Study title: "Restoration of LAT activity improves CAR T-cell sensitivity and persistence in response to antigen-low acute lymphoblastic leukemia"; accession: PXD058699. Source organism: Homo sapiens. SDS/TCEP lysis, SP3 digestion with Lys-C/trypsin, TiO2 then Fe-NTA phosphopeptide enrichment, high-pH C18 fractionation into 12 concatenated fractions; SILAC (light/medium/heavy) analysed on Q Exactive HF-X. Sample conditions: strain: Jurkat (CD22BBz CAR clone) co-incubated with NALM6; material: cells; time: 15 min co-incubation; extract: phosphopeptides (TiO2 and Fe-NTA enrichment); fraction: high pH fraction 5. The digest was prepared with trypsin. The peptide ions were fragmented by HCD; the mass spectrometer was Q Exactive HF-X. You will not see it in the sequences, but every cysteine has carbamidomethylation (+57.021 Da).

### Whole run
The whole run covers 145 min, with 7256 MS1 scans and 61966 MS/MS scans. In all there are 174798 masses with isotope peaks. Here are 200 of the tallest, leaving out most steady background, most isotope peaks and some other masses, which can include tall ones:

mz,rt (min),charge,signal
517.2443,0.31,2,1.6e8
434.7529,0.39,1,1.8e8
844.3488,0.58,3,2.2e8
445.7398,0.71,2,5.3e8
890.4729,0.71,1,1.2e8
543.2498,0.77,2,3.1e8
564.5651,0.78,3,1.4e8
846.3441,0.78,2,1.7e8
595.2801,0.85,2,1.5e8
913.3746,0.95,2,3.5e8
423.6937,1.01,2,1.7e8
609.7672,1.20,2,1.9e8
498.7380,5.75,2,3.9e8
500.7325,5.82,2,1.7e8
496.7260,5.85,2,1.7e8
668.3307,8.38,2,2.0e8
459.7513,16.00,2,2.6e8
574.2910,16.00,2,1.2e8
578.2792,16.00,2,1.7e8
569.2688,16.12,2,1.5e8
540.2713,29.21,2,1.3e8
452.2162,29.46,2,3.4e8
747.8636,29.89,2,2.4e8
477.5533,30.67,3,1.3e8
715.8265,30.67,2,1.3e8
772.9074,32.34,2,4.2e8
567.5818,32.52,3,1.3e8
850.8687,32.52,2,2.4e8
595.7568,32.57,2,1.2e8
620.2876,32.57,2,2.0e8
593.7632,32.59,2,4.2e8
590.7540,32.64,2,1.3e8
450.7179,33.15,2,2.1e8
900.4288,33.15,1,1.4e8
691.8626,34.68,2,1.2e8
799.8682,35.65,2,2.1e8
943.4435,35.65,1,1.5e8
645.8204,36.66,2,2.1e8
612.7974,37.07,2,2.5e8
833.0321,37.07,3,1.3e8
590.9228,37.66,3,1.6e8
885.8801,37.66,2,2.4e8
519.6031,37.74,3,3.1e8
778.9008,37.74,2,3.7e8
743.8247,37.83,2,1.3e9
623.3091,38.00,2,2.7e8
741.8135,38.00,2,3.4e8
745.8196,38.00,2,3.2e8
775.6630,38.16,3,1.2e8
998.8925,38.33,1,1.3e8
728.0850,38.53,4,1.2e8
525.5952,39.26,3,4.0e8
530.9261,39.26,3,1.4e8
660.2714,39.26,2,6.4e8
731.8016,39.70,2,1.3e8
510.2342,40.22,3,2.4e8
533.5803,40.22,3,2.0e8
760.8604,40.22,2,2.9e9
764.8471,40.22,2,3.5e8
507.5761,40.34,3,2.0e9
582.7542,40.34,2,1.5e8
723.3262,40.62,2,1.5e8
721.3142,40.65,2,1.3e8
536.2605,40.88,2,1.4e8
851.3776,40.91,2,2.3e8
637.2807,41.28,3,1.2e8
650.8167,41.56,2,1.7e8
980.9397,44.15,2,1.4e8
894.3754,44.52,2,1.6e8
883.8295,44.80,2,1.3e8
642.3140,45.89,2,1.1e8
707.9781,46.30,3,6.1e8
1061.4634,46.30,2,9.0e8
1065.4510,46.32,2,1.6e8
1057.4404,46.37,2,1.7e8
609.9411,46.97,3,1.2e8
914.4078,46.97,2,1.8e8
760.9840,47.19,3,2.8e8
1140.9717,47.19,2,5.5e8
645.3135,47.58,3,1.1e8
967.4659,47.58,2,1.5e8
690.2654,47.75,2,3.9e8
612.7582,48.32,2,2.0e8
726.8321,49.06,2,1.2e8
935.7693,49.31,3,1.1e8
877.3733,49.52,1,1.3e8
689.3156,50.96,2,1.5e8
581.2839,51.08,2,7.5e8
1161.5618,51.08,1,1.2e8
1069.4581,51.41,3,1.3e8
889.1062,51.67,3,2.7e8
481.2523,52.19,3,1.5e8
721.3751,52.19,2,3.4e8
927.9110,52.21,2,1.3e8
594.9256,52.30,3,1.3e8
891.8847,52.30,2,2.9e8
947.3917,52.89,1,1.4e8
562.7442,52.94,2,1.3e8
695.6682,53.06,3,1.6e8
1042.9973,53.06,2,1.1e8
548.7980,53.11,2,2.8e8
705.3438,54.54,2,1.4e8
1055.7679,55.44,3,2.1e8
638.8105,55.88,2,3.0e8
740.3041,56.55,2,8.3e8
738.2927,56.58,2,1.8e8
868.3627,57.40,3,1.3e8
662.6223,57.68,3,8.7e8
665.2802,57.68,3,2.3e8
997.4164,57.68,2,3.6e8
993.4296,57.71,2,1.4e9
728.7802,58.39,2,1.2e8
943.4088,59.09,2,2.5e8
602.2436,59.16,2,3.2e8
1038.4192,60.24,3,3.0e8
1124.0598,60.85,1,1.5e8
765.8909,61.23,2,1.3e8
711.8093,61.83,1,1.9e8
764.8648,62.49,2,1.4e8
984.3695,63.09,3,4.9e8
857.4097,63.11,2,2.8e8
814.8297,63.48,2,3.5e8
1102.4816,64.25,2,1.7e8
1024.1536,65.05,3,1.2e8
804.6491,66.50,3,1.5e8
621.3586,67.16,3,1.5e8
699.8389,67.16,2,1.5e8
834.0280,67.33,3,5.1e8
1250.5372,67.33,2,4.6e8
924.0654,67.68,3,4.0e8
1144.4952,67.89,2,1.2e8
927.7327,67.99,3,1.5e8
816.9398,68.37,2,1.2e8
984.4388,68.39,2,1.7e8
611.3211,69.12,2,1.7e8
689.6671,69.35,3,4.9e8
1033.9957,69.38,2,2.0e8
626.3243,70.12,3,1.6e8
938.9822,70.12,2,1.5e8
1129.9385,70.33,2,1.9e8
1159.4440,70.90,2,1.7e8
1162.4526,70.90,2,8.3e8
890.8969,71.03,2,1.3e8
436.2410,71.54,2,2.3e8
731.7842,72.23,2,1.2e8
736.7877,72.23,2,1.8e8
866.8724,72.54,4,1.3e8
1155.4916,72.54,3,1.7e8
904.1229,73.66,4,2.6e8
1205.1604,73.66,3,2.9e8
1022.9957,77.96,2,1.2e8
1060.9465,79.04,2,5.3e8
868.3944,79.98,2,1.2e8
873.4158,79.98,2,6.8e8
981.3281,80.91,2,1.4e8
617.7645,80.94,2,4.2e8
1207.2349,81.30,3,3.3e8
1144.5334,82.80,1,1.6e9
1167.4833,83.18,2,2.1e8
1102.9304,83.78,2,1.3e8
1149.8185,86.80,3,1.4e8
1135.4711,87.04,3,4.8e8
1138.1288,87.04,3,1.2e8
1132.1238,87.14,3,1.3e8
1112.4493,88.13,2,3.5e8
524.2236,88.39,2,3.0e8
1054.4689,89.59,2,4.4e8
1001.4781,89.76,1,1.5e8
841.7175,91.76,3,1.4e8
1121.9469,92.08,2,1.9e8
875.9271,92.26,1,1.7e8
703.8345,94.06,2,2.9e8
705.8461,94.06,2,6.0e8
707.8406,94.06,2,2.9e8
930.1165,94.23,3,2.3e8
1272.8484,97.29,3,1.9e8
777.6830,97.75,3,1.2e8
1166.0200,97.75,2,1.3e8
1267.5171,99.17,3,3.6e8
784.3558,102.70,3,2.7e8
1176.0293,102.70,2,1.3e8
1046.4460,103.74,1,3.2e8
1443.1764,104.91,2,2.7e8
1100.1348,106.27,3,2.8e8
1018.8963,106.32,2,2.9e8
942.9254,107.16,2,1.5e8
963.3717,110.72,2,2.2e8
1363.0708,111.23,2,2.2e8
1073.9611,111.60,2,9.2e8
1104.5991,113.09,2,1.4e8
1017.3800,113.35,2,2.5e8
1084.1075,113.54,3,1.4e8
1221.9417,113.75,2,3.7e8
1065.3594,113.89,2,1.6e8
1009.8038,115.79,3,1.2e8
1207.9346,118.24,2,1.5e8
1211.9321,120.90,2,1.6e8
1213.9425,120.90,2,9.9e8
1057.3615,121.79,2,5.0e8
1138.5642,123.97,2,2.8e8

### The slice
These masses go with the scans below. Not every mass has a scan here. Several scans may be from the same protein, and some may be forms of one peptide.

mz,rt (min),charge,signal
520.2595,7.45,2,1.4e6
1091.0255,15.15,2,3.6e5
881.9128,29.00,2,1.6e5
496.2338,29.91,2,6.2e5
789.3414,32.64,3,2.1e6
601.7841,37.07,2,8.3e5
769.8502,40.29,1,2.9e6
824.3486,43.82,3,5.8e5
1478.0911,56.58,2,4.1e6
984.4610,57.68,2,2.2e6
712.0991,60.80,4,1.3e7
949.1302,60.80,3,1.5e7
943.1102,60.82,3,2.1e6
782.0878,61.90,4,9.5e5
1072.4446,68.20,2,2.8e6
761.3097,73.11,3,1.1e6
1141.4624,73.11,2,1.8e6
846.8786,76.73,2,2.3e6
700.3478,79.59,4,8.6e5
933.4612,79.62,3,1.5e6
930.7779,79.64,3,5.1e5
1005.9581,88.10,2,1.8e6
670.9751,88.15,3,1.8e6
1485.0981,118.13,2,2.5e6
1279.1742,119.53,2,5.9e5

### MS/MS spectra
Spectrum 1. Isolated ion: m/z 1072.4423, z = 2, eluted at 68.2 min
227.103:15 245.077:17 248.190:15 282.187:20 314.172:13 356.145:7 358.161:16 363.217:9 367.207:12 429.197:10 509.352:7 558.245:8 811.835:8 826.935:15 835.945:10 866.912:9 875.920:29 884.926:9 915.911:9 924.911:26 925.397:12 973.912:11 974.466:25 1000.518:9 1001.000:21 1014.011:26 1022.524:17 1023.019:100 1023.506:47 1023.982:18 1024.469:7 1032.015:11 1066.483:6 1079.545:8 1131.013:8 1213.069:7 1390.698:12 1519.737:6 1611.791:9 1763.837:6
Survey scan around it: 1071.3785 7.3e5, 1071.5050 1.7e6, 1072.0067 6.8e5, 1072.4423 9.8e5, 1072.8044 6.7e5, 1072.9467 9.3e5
Possible sequences: {"DELAELS(ph)EAES(ph)EGDEK(+4)PK(+4)": "high, 90%"}
From: Chromodomain-helicase-DNA-binding protein 9 (CHD9, Q3L8U1)
Peaks accounted for: 245.077 = b2, 248.190 = y2, 358.161 = b3, 429.197 = b4, 509.352 = y4, 558.245 = b5, 1079.545 = y10-98

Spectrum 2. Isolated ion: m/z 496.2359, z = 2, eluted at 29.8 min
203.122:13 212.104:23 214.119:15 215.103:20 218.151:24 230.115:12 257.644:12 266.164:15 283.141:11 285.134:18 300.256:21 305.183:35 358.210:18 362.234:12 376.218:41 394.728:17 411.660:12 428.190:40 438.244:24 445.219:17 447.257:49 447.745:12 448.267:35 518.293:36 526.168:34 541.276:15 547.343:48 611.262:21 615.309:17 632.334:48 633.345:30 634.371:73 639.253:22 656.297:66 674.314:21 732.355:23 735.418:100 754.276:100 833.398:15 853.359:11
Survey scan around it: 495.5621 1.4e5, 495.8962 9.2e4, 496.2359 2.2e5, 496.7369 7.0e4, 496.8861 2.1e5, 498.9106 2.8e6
Possible sequences: {"SATSVS(ph)LDK(+4)": "moderate, 65%"}
From: Intermembrane lipid transfer protein VPS13D (VPS13D, Q5THJ4), if the peptide is right
Peaks accounted for: 266.164 = y2, 448.267 = y4-98, 547.343 = y5-98, 634.371 = y6-98, 732.355 = y6, 735.418 = y7-98, 833.398 = y7

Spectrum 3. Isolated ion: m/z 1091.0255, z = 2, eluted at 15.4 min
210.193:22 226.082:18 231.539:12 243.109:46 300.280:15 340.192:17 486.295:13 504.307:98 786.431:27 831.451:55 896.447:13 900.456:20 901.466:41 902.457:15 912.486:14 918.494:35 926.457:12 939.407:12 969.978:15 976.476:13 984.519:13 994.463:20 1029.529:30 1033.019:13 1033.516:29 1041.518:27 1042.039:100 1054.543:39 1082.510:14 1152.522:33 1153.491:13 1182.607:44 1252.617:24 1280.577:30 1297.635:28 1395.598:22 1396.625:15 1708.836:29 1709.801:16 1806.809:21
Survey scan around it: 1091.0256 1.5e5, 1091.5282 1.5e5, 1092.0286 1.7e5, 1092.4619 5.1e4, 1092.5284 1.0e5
Possible sequences: {"LEPHASMESGLQDPVNTKLD": "low, 45%"}
From: Intermembrane lipid transfer protein VPS13D (VPS13D, Q5THJ4), if the peptide is right
Peaks accounted for: 340.192 = b3, 786.431 = y7, 901.466 = y8, 969.978 = y18^2, 1029.529 = y9, 1082.510 = precursor-17^2, 1152.522 = b11, 1182.607 = y11-17, 1280.577 = b12, 1395.598 = b13, 1806.809 = b17

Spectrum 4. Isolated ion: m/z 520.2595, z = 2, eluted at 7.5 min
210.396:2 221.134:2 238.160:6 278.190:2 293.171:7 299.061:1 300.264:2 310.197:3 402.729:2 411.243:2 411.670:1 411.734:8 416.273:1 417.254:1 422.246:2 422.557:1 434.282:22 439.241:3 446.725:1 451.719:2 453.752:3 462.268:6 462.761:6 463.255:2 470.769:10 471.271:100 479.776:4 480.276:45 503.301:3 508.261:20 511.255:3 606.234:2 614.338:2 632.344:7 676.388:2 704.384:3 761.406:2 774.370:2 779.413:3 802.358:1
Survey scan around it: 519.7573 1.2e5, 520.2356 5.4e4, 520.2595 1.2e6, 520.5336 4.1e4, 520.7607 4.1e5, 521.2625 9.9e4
Possible sequences: {"MLPPS(ph)VPGR(+6)": "moderate, 80%", "MLPPS(ph)PVGR(+6)": "very low, 10%"}
From: Glutamine-rich protein 2 (QRICH2, Q9H0J4), if the peptide is right
Fragments explained for the leading candidate: 221.134 = y2-17, 238.160 = y2, 411.243 = a4, 416.273 = y4-18, 417.254 = y4-17, 434.282 = y4, 439.241 = b4, 471.271 = precursor-98^2, 503.301 = y5-98, 508.261 = b5-98, 511.255 = precursor-18^2, 606.234 = b5, 704.384 = b7-98, 761.406 = b8-98, 802.358 = b7

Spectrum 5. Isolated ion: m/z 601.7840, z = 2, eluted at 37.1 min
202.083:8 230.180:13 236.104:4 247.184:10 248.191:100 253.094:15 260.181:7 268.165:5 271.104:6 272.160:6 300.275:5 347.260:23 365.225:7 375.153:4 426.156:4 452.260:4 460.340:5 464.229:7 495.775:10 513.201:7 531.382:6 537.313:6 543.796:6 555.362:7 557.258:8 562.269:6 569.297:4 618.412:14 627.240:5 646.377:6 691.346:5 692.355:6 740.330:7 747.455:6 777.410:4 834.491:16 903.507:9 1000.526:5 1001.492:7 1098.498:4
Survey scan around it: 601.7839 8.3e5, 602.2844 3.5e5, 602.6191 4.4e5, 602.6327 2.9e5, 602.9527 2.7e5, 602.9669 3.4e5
Possible sequences: {"NSS(ph)SESAIVPK(+4)": "very high, 98%"}
From: Intermembrane lipid transfer protein VPS13D (VPS13D, Q5THJ4)
Peaks accounted for: 202.083 = b2, 230.180 = y2-18, 248.191 = y2, 271.104 = b3-98, 272.160 = int SAI, 347.260 = y3, 365.225 = y7-18^2, 375.153 = int SESA, 452.260 = y9-98^2, 460.340 = y4, 495.775 = y10-98^2, 531.382 = y5, 618.412 = y6, 747.455 = y7, 834.491 = y8, 903.507 = y9-98, 1001.492 = y9

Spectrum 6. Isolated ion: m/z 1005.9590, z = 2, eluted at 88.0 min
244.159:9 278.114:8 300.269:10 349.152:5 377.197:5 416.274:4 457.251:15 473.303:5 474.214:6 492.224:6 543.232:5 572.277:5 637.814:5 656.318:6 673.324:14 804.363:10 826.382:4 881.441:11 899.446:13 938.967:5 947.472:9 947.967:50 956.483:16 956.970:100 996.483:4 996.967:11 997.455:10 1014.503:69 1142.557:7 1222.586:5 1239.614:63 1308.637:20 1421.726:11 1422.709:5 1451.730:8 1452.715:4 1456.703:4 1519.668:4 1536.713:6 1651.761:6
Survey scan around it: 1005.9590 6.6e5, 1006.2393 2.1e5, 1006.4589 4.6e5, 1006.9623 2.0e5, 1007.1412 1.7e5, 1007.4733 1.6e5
Possible sequences: {"EK(+4)DDLS(ph)PQPLMTDFER(+6)": "very high, 99%"}
From: Intermembrane lipid transfer protein VPS13D (VPS13D, Q5THJ4)
Peaks accounted for: 244.159 = b2-18, 377.197 = b3, 457.251 = y3, 474.214 = b4-18, 492.224 = b4, 572.277 = y4, 673.324 = y5, 804.363 = y6, 826.382 = y14-98^2, 899.446 = b8-98, 956.970 = precursor-98^2, 997.455 = precursor-17^2, 1014.503 = y8, 1142.557 = y9, 1222.586 = y10-17, 1239.614 = y10, 1308.637 = y11-98, 1421.726 = y12-98, 1456.703 = b13-98, 1651.761 = y14-98

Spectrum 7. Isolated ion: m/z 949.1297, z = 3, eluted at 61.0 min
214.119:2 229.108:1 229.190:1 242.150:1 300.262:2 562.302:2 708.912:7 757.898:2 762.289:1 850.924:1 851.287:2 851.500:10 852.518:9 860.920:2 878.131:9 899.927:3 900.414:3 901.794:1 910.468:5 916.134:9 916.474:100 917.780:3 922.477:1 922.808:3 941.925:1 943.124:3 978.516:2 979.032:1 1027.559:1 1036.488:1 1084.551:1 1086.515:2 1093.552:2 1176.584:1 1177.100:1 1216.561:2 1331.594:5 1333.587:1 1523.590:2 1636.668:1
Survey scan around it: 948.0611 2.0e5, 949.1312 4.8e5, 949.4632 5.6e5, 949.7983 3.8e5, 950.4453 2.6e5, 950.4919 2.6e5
Possible sequences: {"DGGGVR(+6)DEGPAAAGDGLGR(+6)PLGPTPS(ph)QSR(+6)": "very low, 25%", "DGGGVR(+6)DEGPAAAGDGLGR(+6)PLGPTPSQS(ph)R(+6)": "very low, 20%", "DGGGVR(+6)DEGPAAAGDGLGR(+6)PLGPT(ph)PSQSR(+6)": "very low, 10%"}
From: Solute carrier family 12 member 2 (SLC12A2, P55011), if the peptide is right
Fragments explained for the leading candidate: 214.119 = int GGV, 562.302 = y5-98, 708.912 = y14-98^2, 757.898 = y14^2, 860.920 = b19^2, 916.474 = precursor-98^3, 943.124 = precursor-18^3, 978.516 = y21-98^2, 1027.559 = y10-98, 1084.551 = b24-18^2, 1093.552 = b24^2, 1176.584 = b26-98^2, 1216.561 = b14, 1331.594 = b15

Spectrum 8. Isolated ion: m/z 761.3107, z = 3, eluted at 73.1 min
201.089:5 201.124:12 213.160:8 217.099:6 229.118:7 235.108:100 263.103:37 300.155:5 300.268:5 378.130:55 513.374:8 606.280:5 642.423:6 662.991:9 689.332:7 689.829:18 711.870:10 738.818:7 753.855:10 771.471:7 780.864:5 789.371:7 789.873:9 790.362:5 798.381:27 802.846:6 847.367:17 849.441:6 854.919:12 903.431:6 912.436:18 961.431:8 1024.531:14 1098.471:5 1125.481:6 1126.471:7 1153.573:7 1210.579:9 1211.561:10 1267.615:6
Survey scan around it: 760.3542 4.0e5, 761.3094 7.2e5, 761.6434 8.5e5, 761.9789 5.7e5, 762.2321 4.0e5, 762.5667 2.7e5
Possible sequences: {"DFDIAEQNES(ph)S(ph)DEESLR(+6)K(+4)": "high, 90%"}
From: DnaJ homolog subfamily C member 1 (DNAJC1, Q96KC8)
Peaks accounted for: 201.089 = int AE, 201.124 = int SL, 229.118 = int DI, 235.108 = a2, 263.103 = b2, 300.155 = int DIA, 378.130 = b3, 513.374 = y4, 642.423 = y5, 771.471 = y6, 847.367 = y14-98^2, 961.431 = y16-98^2

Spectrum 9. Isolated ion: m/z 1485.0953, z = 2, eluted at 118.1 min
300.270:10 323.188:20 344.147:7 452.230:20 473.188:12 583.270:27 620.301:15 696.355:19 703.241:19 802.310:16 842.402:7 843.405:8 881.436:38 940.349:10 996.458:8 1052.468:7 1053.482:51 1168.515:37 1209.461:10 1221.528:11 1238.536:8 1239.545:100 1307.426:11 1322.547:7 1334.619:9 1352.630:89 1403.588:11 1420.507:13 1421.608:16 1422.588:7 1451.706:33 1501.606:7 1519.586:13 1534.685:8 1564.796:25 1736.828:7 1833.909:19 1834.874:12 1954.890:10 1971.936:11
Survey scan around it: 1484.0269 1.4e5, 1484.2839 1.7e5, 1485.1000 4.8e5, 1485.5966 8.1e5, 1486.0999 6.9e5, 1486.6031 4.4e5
Possible sequences: {"DDIEDDVS(ph)S(ph)PGDLVIADGDGQLMEGDK(+4)": "very high, 99%"}
From: Chromodomain-helicase-DNA-binding protein 9 (CHD9, Q3L8U1)
Peaks accounted for: 323.188 = y3, 344.147 = b3, 452.230 = y4, 473.188 = b4, 583.270 = y5, 696.355 = y6, 703.241 = b6, 802.310 = b7, 881.436 = y8, 996.458 = y9, 1053.482 = y10, 1168.515 = y11, 1221.528 = y12-18, 1239.545 = y12, 1307.426 = b12-98, 1334.619 = y13-18, 1352.630 = y13, 1420.507 = b13-98, 1451.706 = y14, 1519.586 = b14-98, 1564.796 = y15, 1736.828 = y17, 1833.909 = y18

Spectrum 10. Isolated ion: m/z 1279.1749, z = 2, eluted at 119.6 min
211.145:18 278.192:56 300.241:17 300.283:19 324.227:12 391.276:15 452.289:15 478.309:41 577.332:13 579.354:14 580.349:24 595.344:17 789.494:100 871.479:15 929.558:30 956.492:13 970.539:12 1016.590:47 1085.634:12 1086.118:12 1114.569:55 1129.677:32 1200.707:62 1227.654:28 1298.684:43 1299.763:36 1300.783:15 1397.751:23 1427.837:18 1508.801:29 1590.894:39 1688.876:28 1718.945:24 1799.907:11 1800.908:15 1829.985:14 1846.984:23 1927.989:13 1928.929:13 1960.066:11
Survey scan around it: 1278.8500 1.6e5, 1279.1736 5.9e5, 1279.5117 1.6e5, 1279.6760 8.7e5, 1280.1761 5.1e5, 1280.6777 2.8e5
Possible sequences: {"TSTPLLQQYQVALSAS(ph)PLTSLPR(+6)": "very high, 99%"}
From: Chromodomain-helicase-DNA-binding protein 9 (CHD9, Q3L8U1)
Peaks accounted for: 211.145 = int PL, 278.192 = y2, 324.227 = int PLL, 391.276 = y3, 452.289 = int PLLQ, 478.309 = y4, 579.354 = y5, 580.349 = int PLLQQ, 595.344 = b6-18, 789.494 = y7, 929.558 = y9-98, 956.492 = y8, 1016.590 = y10-98, 1114.569 = y10, 1129.677 = y11-98, 1200.707 = y12-98, 1227.654 = y11, 1298.684 = y12, 1397.751 = y13, 1427.837 = y14-98, 1590.894 = y15-98, 1688.876 = y15, 1718.945 = y16-98, 1799.907 = y16-17, 1800.908 = y16-17+i

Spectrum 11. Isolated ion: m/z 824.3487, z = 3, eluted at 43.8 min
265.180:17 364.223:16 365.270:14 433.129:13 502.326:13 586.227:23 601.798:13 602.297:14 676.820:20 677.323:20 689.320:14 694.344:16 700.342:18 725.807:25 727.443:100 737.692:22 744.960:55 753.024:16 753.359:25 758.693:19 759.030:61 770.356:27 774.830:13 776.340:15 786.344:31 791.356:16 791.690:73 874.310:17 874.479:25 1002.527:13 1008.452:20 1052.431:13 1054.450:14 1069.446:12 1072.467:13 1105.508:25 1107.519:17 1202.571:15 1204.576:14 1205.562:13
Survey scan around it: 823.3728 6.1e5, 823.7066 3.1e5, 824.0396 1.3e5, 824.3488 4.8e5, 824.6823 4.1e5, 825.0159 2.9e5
Possible sequences: {"K(+4)NESS(ph)DEIS(ph)DAEQM(ox)PQHTLK(+4)": "low, 45%", "K(+4)NES(ph)SDEIS(ph)DAEQM(ox)PQHTLK(+4)": "low, 40%"}
From: Chromodomain-helicase-DNA-binding protein 9 (CHD9, Q3L8U1)
Fragments explained for the leading candidate: 364.223 = y6^2, 365.270 = y3, 502.326 = y4, 586.227 = b10-98^2, 727.443 = y6, 776.340 = b7-98, 791.690 = precursor-98^3, 874.310 = b7, 874.479 = y7, 1002.527 = y8

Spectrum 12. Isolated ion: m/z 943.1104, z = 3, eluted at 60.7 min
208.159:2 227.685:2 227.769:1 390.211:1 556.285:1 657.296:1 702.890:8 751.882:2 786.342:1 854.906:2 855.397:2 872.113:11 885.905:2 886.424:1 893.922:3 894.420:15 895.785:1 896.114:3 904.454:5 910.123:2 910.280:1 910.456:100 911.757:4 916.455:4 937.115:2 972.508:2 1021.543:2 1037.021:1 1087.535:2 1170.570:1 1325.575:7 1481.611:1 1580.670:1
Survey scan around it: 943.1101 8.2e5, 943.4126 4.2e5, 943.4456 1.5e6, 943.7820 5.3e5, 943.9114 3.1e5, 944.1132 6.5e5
Possible sequences: {"DGGGVRDEGPAAAGDGLGRPLGPTPS(ph)QSR": "moderate, 70%", "DGGGVRDEGPAAAGDGLGRPLGPT(ph)PSQSR": "very low, 10%", "DGGGVRDEGPAAAGDGLGRPLGPTPSQS(ph)R": "very low, 5%"}
From: Solute carrier family 12 member 2 (SLC12A2, P55011)
Fragments explained for the leading candidate: 390.211 = y3, 556.285 = y5-98, 657.296 = b7, 702.890 = y14-98^2, 751.882 = y14^2, 786.342 = b8, 854.906 = b19^2, 894.420 = b20-18^2, 910.456 = precursor-98^3, 937.115 = precursor-18^3, 972.508 = y21-98^2, 1021.543 = y10-98, 1037.021 = b23^2, 1087.535 = b24^2, 1170.570 = b26-98^2, 1325.575 = b15

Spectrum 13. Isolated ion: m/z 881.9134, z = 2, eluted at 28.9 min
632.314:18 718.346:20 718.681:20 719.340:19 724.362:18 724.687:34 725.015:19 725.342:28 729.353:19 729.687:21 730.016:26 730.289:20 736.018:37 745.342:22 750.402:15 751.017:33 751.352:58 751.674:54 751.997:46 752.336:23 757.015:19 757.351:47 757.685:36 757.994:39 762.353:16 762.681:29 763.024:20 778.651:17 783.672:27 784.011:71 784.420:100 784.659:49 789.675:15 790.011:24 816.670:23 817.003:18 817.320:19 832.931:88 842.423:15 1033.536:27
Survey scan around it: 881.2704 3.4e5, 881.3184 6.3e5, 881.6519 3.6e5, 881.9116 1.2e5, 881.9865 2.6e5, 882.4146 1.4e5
Possible sequences: {"AR(+6)S(ph)AEEPWTQNQQK(+4)": "low, 50%"}
From: DnaJ homolog subfamily C member 1 (DNAJC1, Q96KC8), if the peptide is right
Peaks accounted for: 632.314 = b6-98, 729.353 = b7-98, 730.289 = b6, 750.402 = y6, 832.931 = precursor-98^2, 1033.536 = y8

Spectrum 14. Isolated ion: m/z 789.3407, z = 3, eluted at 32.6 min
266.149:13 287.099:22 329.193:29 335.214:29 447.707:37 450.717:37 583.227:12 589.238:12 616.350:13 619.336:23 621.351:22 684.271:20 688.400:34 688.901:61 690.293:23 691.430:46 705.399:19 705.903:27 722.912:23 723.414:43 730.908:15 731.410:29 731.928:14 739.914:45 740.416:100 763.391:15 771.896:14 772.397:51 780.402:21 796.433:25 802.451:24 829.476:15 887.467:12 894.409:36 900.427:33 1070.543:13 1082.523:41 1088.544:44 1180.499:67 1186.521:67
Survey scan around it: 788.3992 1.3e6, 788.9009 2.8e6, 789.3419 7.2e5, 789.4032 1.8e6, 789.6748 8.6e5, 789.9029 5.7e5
Possible sequences: unknown

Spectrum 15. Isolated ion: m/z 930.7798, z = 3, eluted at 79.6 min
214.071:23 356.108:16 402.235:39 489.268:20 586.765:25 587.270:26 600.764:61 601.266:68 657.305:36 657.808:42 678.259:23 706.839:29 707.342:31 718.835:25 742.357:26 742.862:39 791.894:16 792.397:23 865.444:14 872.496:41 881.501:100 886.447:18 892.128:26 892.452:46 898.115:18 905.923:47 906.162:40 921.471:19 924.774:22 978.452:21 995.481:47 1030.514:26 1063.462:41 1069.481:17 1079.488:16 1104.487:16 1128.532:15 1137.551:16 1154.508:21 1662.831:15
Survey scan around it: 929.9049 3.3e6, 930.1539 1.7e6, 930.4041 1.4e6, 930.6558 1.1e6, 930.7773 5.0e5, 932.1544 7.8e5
Possible sequences: {"EGLDISHLQGQEELLS(ph)SQEKSPGTK": "low, 45%", "EGLDISHLQGQEELLSS(ph)QEKSPGTK": "very low, 35%", "EGLDISHLQGQEELLSSQEKS(ph)PGTK": "very low, 5%"}
From: Solute carrier family 12 member 2 (SLC12A2, P55011)
Fragments explained for the leading candidate: 402.235 = y4, 489.268 = y5, 718.835 = b13^2, 742.357 = y13^2, 742.862 = y13^2+i, 865.444 = b8, 898.115 = precursor-98^3, 924.774 = precursor-18^3, 1030.514 = y10-98, 1662.831 = b15

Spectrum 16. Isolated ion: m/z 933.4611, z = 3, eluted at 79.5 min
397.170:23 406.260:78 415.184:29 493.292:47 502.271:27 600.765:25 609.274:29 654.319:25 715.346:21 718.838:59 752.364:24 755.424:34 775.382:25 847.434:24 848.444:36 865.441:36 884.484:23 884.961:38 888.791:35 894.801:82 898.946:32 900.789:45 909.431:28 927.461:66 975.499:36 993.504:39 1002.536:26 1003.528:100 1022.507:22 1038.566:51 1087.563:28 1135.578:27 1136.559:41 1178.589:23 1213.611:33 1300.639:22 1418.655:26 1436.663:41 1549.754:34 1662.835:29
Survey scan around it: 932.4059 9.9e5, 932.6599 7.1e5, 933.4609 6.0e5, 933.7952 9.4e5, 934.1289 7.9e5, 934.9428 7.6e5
Possible sequences: {"EGLDISHLQGQEELLSS(ph)QEK(+4)SPGTK(+4)": "moderate, 65%", "EGLDISHLQGQEELLSSQEK(+4)S(ph)PGTK(+4)": "very low, 15%", "EGLDISHLQGQEELLS(ph)SQEK(+4)SPGTK(+4)": "very low, 10%"}
From: Solute carrier family 12 member 2 (SLC12A2, P55011)
Fragments explained for the leading candidate: 397.170 = b4-18, 406.260 = y4, 415.184 = b4, 493.292 = y5, 654.319 = b12^2, 718.838 = b13^2, 752.364 = b7, 775.382 = b14^2, 847.434 = b8-18, 865.441 = b8, 927.461 = precursor-18^3, 975.499 = b9-18, 993.504 = b9, 1038.566 = y10-98, 1136.559 = y10, 1178.589 = b11, 1418.655 = b13-18, 1436.663 = b13, 1549.754 = b14, 1662.835 = b15

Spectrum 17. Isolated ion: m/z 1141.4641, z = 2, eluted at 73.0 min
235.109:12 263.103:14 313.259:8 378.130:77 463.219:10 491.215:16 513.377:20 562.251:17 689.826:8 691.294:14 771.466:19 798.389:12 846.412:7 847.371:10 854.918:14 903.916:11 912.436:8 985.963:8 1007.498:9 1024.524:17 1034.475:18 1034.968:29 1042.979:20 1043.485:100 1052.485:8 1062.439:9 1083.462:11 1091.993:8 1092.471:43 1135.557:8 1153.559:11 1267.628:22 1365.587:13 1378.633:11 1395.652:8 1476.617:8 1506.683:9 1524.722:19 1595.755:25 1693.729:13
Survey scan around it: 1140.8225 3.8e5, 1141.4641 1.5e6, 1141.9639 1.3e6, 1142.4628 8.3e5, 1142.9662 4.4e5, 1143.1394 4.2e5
The same neutral mass as scan 8, in a different charge state and at about the same time. Shared peaks include scan 8's b2, b3, y4 and y6.
Possible sequences: {"DFDIAEQNES(ph)S(ph)DEESLR(+6)K(+4)": "very high, 99%"}
From: DnaJ homolog subfamily C member 1 (DNAJC1, Q96KC8)
Peaks accounted for: 235.109 = a2, 263.103 = b2, 313.259 = y2, 378.130 = b3, 463.219 = a4, 491.215 = b4, 513.377 = y4, 562.251 = b5, 691.294 = b6, 771.466 = y6, 847.371 = y14-98^2, 903.916 = y15-98^2, 1034.968 = y17-98^2, 1062.439 = b9, 1092.471 = precursor-98^2, 1365.587 = y11-98, 1693.729 = y14-98

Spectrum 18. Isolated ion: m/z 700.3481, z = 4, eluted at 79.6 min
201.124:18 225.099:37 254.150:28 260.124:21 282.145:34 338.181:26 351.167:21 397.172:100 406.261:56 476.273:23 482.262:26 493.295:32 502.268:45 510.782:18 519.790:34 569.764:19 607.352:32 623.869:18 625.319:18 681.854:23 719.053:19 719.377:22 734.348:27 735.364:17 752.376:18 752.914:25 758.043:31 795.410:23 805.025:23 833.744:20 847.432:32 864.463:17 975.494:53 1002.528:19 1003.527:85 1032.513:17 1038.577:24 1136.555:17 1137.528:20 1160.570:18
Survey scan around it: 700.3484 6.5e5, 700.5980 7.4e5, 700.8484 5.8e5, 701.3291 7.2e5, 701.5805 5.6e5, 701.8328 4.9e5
Possible sequences: {"EGLDISHLQGQEELLSS(ph)QEK(+4)SPGTK(+4)": "moderate, 65%", "EGLDISHLQGQEELLSSQEK(+4)S(ph)PGTK(+4)": "very low, 15%", "EGLDISHLQGQEELLS(ph)SQEK(+4)SPGTK(+4)": "very low, 10%"}
From: Solute carrier family 12 member 2 (SLC12A2, P55011)
Fragments explained for the leading candidate: 201.124 = int IS, 225.099 = int SH, 282.145 = b3-18, 338.181 = int ISH, 397.172 = b4-18, 406.261 = y4, 476.273 = y5-17, 493.295 = y5, 519.790 = y10-98^2, 625.319 = y11^2, 681.854 = y12^2, 734.348 = b7-18, 795.410 = y21^3, 833.744 = y22^3, 847.432 = b8-18, 975.494 = b9-18, 1032.513 = b10-18, 1038.577 = y10-98, 1136.555 = y10, 1160.570 = b11-18

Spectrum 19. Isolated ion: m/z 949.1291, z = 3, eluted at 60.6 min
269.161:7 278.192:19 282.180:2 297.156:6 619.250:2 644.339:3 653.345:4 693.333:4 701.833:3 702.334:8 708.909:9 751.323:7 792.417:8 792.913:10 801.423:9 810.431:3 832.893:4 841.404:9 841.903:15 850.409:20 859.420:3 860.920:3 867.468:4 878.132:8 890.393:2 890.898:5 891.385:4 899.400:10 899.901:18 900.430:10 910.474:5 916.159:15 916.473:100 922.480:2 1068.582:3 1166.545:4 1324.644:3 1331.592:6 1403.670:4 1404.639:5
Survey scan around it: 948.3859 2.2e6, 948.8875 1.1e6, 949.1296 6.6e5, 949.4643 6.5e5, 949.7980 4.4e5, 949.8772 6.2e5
Possible sequences: {"DGGGVR(+6)DEGPAAAGDGLGR(+6)PLGPT(ph)PSQSR(+6)": "very low, 25%", "DGGGVR(+6)DEGPAAAGDGLGR(+6)PLGPTPS(ph)QSR(+6)": "very low, 20%", "DGGGVR(+6)DEGPAAAGDGLGR(+6)PLGPTPSQS(ph)R(+6)": "very low, 15%"}
From: Solute carrier family 12 member 2 (SLC12A2, P55011), if the peptide is right
Fragments explained for the leading candidate: 297.156 = int GPAA, 644.339 = y11^2, 708.909 = y14-98^2, 860.920 = b19^2, 900.430 = b20-18^2, 916.473 = precursor-98^3, 1331.592 = b15

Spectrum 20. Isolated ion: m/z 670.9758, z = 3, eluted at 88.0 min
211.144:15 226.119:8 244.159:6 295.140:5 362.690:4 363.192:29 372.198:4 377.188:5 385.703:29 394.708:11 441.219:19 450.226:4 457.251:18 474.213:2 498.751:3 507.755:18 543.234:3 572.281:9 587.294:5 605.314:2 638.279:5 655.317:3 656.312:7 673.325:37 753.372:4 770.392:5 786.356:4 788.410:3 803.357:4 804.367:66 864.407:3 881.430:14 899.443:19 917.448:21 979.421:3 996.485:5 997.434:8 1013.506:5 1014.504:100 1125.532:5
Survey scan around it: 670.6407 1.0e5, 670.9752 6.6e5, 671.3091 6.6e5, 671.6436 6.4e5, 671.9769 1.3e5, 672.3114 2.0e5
Same neutral mass as scan 6, at another charge and at about the same time. The peaks in common include that scan's y3, y4, y5, y6 and y8.
Possible sequences: {"EK(+4)DDLS(ph)PQPLMTDFER(+6)": "high, 90%"}
From: Intermembrane lipid transfer protein VPS13D (VPS13D, Q5THJ4)
Peaks accounted for: 211.144 = int PL, 226.119 = int PQ, 244.159 = b2-18, 450.226 = b8-98^2, 457.251 = y3, 474.213 = b4-18, 498.751 = b9-98^2, 507.755 = y8^2, 572.281 = y4, 587.294 = b5-18, 605.314 = b5, 655.317 = y5-18, 673.325 = y5, 786.356 = y6-18, 804.367 = y6, 899.443 = b8-98, 917.448 = y7, 1014.504 = y8, 1125.532 = y9-17

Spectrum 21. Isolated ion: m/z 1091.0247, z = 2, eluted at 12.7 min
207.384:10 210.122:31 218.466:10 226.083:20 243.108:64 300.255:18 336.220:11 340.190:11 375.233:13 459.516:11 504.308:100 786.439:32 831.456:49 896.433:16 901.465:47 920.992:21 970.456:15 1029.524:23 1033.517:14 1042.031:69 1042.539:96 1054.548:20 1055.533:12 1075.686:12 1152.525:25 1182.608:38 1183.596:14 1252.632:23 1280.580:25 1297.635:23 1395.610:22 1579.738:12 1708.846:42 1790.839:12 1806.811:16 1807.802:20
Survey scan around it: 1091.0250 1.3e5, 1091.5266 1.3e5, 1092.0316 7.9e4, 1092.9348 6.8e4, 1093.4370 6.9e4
Possible sequences: {"LEPHASMESGLQDPVNTKLD": "moderate, 70%"}
From: Intermembrane lipid transfer protein VPS13D (VPS13D, Q5THJ4), if the peptide is right
Peaks accounted for: 340.190 = b3, 786.439 = y7, 901.465 = y8, 1029.524 = y9, 1152.525 = b11, 1182.608 = y11-17, 1280.580 = b12, 1395.610 = b13, 1806.811 = b17, 1807.802 = b17+i

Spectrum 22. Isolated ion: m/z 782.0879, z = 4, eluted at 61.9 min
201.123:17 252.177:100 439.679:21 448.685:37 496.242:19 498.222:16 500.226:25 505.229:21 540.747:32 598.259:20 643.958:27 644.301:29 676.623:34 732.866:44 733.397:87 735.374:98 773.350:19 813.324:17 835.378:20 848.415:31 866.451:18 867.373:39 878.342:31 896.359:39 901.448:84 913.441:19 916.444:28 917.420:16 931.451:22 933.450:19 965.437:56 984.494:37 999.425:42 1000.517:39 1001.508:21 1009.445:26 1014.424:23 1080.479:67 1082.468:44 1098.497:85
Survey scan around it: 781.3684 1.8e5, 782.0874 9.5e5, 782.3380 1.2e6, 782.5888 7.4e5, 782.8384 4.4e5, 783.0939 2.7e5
Possible sequences: no reliable match

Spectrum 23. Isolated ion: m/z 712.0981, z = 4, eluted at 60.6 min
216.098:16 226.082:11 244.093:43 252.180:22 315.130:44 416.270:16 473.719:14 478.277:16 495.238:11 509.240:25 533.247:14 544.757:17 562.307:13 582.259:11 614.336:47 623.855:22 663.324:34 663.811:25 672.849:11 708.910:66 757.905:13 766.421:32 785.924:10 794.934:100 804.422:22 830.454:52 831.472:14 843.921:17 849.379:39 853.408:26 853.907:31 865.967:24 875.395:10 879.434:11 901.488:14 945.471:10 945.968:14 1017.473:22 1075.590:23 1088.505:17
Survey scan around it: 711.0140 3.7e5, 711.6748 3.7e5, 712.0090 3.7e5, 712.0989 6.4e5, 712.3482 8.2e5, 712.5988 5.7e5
Possible sequences: {"DGGGVR(+6)DEGPAAAGDGLGR(+6)PLGPTPSQS(ph)R(+6)": "low, 40%", "DGGGVR(+6)DEGPAAAGDGLGR(+6)PLGPTPS(ph)QSR(+6)": "low, 40%", "DGGGVR(+6)DEGPAAAGDGLGR(+6)PLGPT(ph)PSQSR(+6)": "very low, 10%"}
From: Solute carrier family 12 member 2 (SLC12A2, P55011)
Fragments explained for the leading candidate: 216.098 = int SQ, 244.093 = int AGD, 315.130 = int AAGD, 473.719 = b10^2, 509.240 = b11^2, 544.757 = b12^2, 562.307 = y5-98, 623.855 = y12-98^2, 663.324 = b7, 672.849 = y12^2, 708.910 = y14-98^2, 757.905 = y14^2, 766.421 = y15-98^2, 794.934 = y16-98^2, 830.454 = y17-98^2, 843.921 = y16^2, 849.379 = b9, 865.967 = y18-98^2, 879.434 = y17^2, 901.488 = y19-98^2, 1017.473 = b11, 1088.505 = b12

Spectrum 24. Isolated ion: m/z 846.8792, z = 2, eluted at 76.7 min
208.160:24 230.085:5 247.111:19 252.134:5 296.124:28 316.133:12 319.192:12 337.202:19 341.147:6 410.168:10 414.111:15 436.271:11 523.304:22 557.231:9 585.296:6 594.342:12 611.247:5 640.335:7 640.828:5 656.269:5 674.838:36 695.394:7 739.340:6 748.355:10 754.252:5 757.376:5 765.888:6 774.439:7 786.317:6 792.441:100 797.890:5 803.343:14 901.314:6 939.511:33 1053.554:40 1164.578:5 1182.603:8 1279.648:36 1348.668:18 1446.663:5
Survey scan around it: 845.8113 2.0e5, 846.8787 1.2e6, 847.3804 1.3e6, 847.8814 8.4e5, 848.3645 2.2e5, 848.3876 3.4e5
Possible sequences: {"VM(ox)S(ph)PENFPTASVEGK(+4)": "very high, 99%"}
From: Chromodomain-helicase-DNA-binding protein 9 (CHD9, Q3L8U1)
Peaks accounted for: 208.160 = y2, 247.111 = b2, 316.133 = b3-98, 319.192 = y3-18, 337.202 = y3, 341.147 = int PEN, 414.111 = b3, 436.271 = y4, 523.304 = y5, 594.342 = y6, 640.335 = y12^2, 656.269 = b6-98, 674.838 = y13-98^2, 695.394 = y7, 748.355 = y14-98^2, 754.252 = b6, 774.439 = y8-18, 792.441 = y8, 797.890 = precursor-98^2, 803.343 = b7-98, 901.314 = b7, 939.511 = y9, 1053.554 = y10, 1164.578 = y11-18, 1182.603 = y11, 1279.648 = y12, 1348.668 = y13-98, 1446.663 = y13

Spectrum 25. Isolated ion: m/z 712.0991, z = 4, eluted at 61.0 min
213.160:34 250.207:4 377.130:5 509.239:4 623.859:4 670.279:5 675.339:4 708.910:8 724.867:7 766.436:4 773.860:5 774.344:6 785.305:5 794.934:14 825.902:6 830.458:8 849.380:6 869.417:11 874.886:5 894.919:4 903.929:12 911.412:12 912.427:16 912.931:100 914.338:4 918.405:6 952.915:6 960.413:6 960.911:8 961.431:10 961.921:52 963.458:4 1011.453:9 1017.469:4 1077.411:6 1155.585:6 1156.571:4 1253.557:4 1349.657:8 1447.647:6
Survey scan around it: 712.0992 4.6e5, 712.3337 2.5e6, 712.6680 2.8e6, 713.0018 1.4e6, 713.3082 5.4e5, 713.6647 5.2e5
Possible sequences: {"DGGGVR(+6)DEGPAAAGDGLGR(+6)PLGPT(ph)PSQSR(+6)": "very low, 30%", "DGGGVR(+6)DEGPAAAGDGLGR(+6)PLGPTPSQS(ph)R(+6)": "very low, 30%", "DGGGVR(+6)DEGPAAAGDGLGR(+6)PLGPTPS(ph)QSR(+6)": "very low, 25%"}
From: Solute carrier family 12 member 2 (SLC12A2, P55011)
Fragments explained for the leading candidate: 509.239 = b11^2, 623.859 = y12-98^2, 708.910 = y14-98^2, 766.436 = y15-98^2, 774.344 = b8-18, 794.934 = y16-98^2, 830.458 = y17-98^2, 849.380 = b9, 1011.453 = y9-17, 1017.469 = b11

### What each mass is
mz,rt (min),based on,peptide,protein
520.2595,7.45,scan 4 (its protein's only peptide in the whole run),MLPPS(ph)VPGR(+6) (uncertain),"QRICH2, if the peptide is right (rests on one peptide)"
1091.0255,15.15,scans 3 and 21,LEPHASMESGLQDPVNTKLD (uncertain),"VPS13D, if the peptide is right"
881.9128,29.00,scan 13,AR(+6)S(ph)AEEPWTQNQQK(+4) (only a guess),"DNAJC1, if the peptide is right"
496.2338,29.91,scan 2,SATSVS(ph)LDK(+4) (uncertain),"VPS13D, if the peptide is right"
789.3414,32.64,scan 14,unlabelled,-
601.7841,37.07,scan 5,NSS(ph)SESAIVPK(+4),VPS13D
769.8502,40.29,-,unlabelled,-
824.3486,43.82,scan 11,K(+4)NESS(ph)DEIS(ph)DAEQM(ox)PQHTLK(+4) (site uncertain),CHD9
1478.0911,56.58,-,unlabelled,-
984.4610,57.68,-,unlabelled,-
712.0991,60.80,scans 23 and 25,DGGGVR(+6)DEGPAAAGDGLGR(+6)PLGPTPSQS(ph)R(+6) (site uncertain),SLC12A2
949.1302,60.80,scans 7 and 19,DGGGVR(+6)DEGPAAAGDGLGR(+6)PLGPTPS(ph)QSR(+6) (only a guess),"SLC12A2, if the peptide is right"
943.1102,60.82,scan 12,DGGGVRDEGPAAAGDGLGRPLGPTPS(ph)QSR (site uncertain),SLC12A2
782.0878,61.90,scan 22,unlabelled,-
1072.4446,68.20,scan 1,DELAELS(ph)EAES(ph)EGDEK(+4)PK(+4),CHD9
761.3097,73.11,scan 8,DFDIAEQNES(ph)S(ph)DEESLR(+6)K(+4),DNAJC1
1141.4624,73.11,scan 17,DFDIAEQNES(ph)S(ph)DEESLR(+6)K(+4),DNAJC1
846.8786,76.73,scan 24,VM(ox)S(ph)PENFPTASVEGK(+4),CHD9
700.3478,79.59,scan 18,EGLDISHLQGQEELLSS(ph)QEK(+4)SPGTK(+4) (site uncertain),SLC12A2
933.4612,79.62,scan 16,EGLDISHLQGQEELLSS(ph)QEK(+4)SPGTK(+4) (site uncertain),SLC12A2
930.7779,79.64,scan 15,EGLDISHLQGQEELLS(ph)SQEKSPGTK (site uncertain),SLC12A2
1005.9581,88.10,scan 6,EK(+4)DDLS(ph)PQPLMTDFER(+6),VPS13D
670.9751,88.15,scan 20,EK(+4)DDLS(ph)PQPLMTDFER(+6),VPS13D
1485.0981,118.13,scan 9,DDIEDDVS(ph)S(ph)PGDLVIADGDGQLMEGDK(+4),CHD9
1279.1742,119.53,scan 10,TSTPLLQQYQVALSAS(ph)PLTSLPR(+6),CHD9

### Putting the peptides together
- Scans 1, 9, 10, 11 and 24: 5 peptides of Chromodomain-helicase-DNA-binding protein 9 (CHD9, Q3L8U1). These scans cover residues 548-562, 608-627, 1462-1479, 1746-1772 and 2011-2033 of its 2897 residues.
- Scans 5, 6 and 20: 2 peptides of Intermembrane lipid transfer protein VPS13D (VPS13D, Q5THJ4). These scans cover residues 1133-1148 and 2433-2443 of its 4388 residues. Scans 2, 3 and 21 may belong here too.
- Scans 12, 15, 16, 18, 23 and 25: 2 peptides of Solute carrier family 12 member 2 (SLC12A2, P55011). These scans cover residues 52-80 and 924-948 of its 1212 residues. Scans 7 and 19 may belong here too.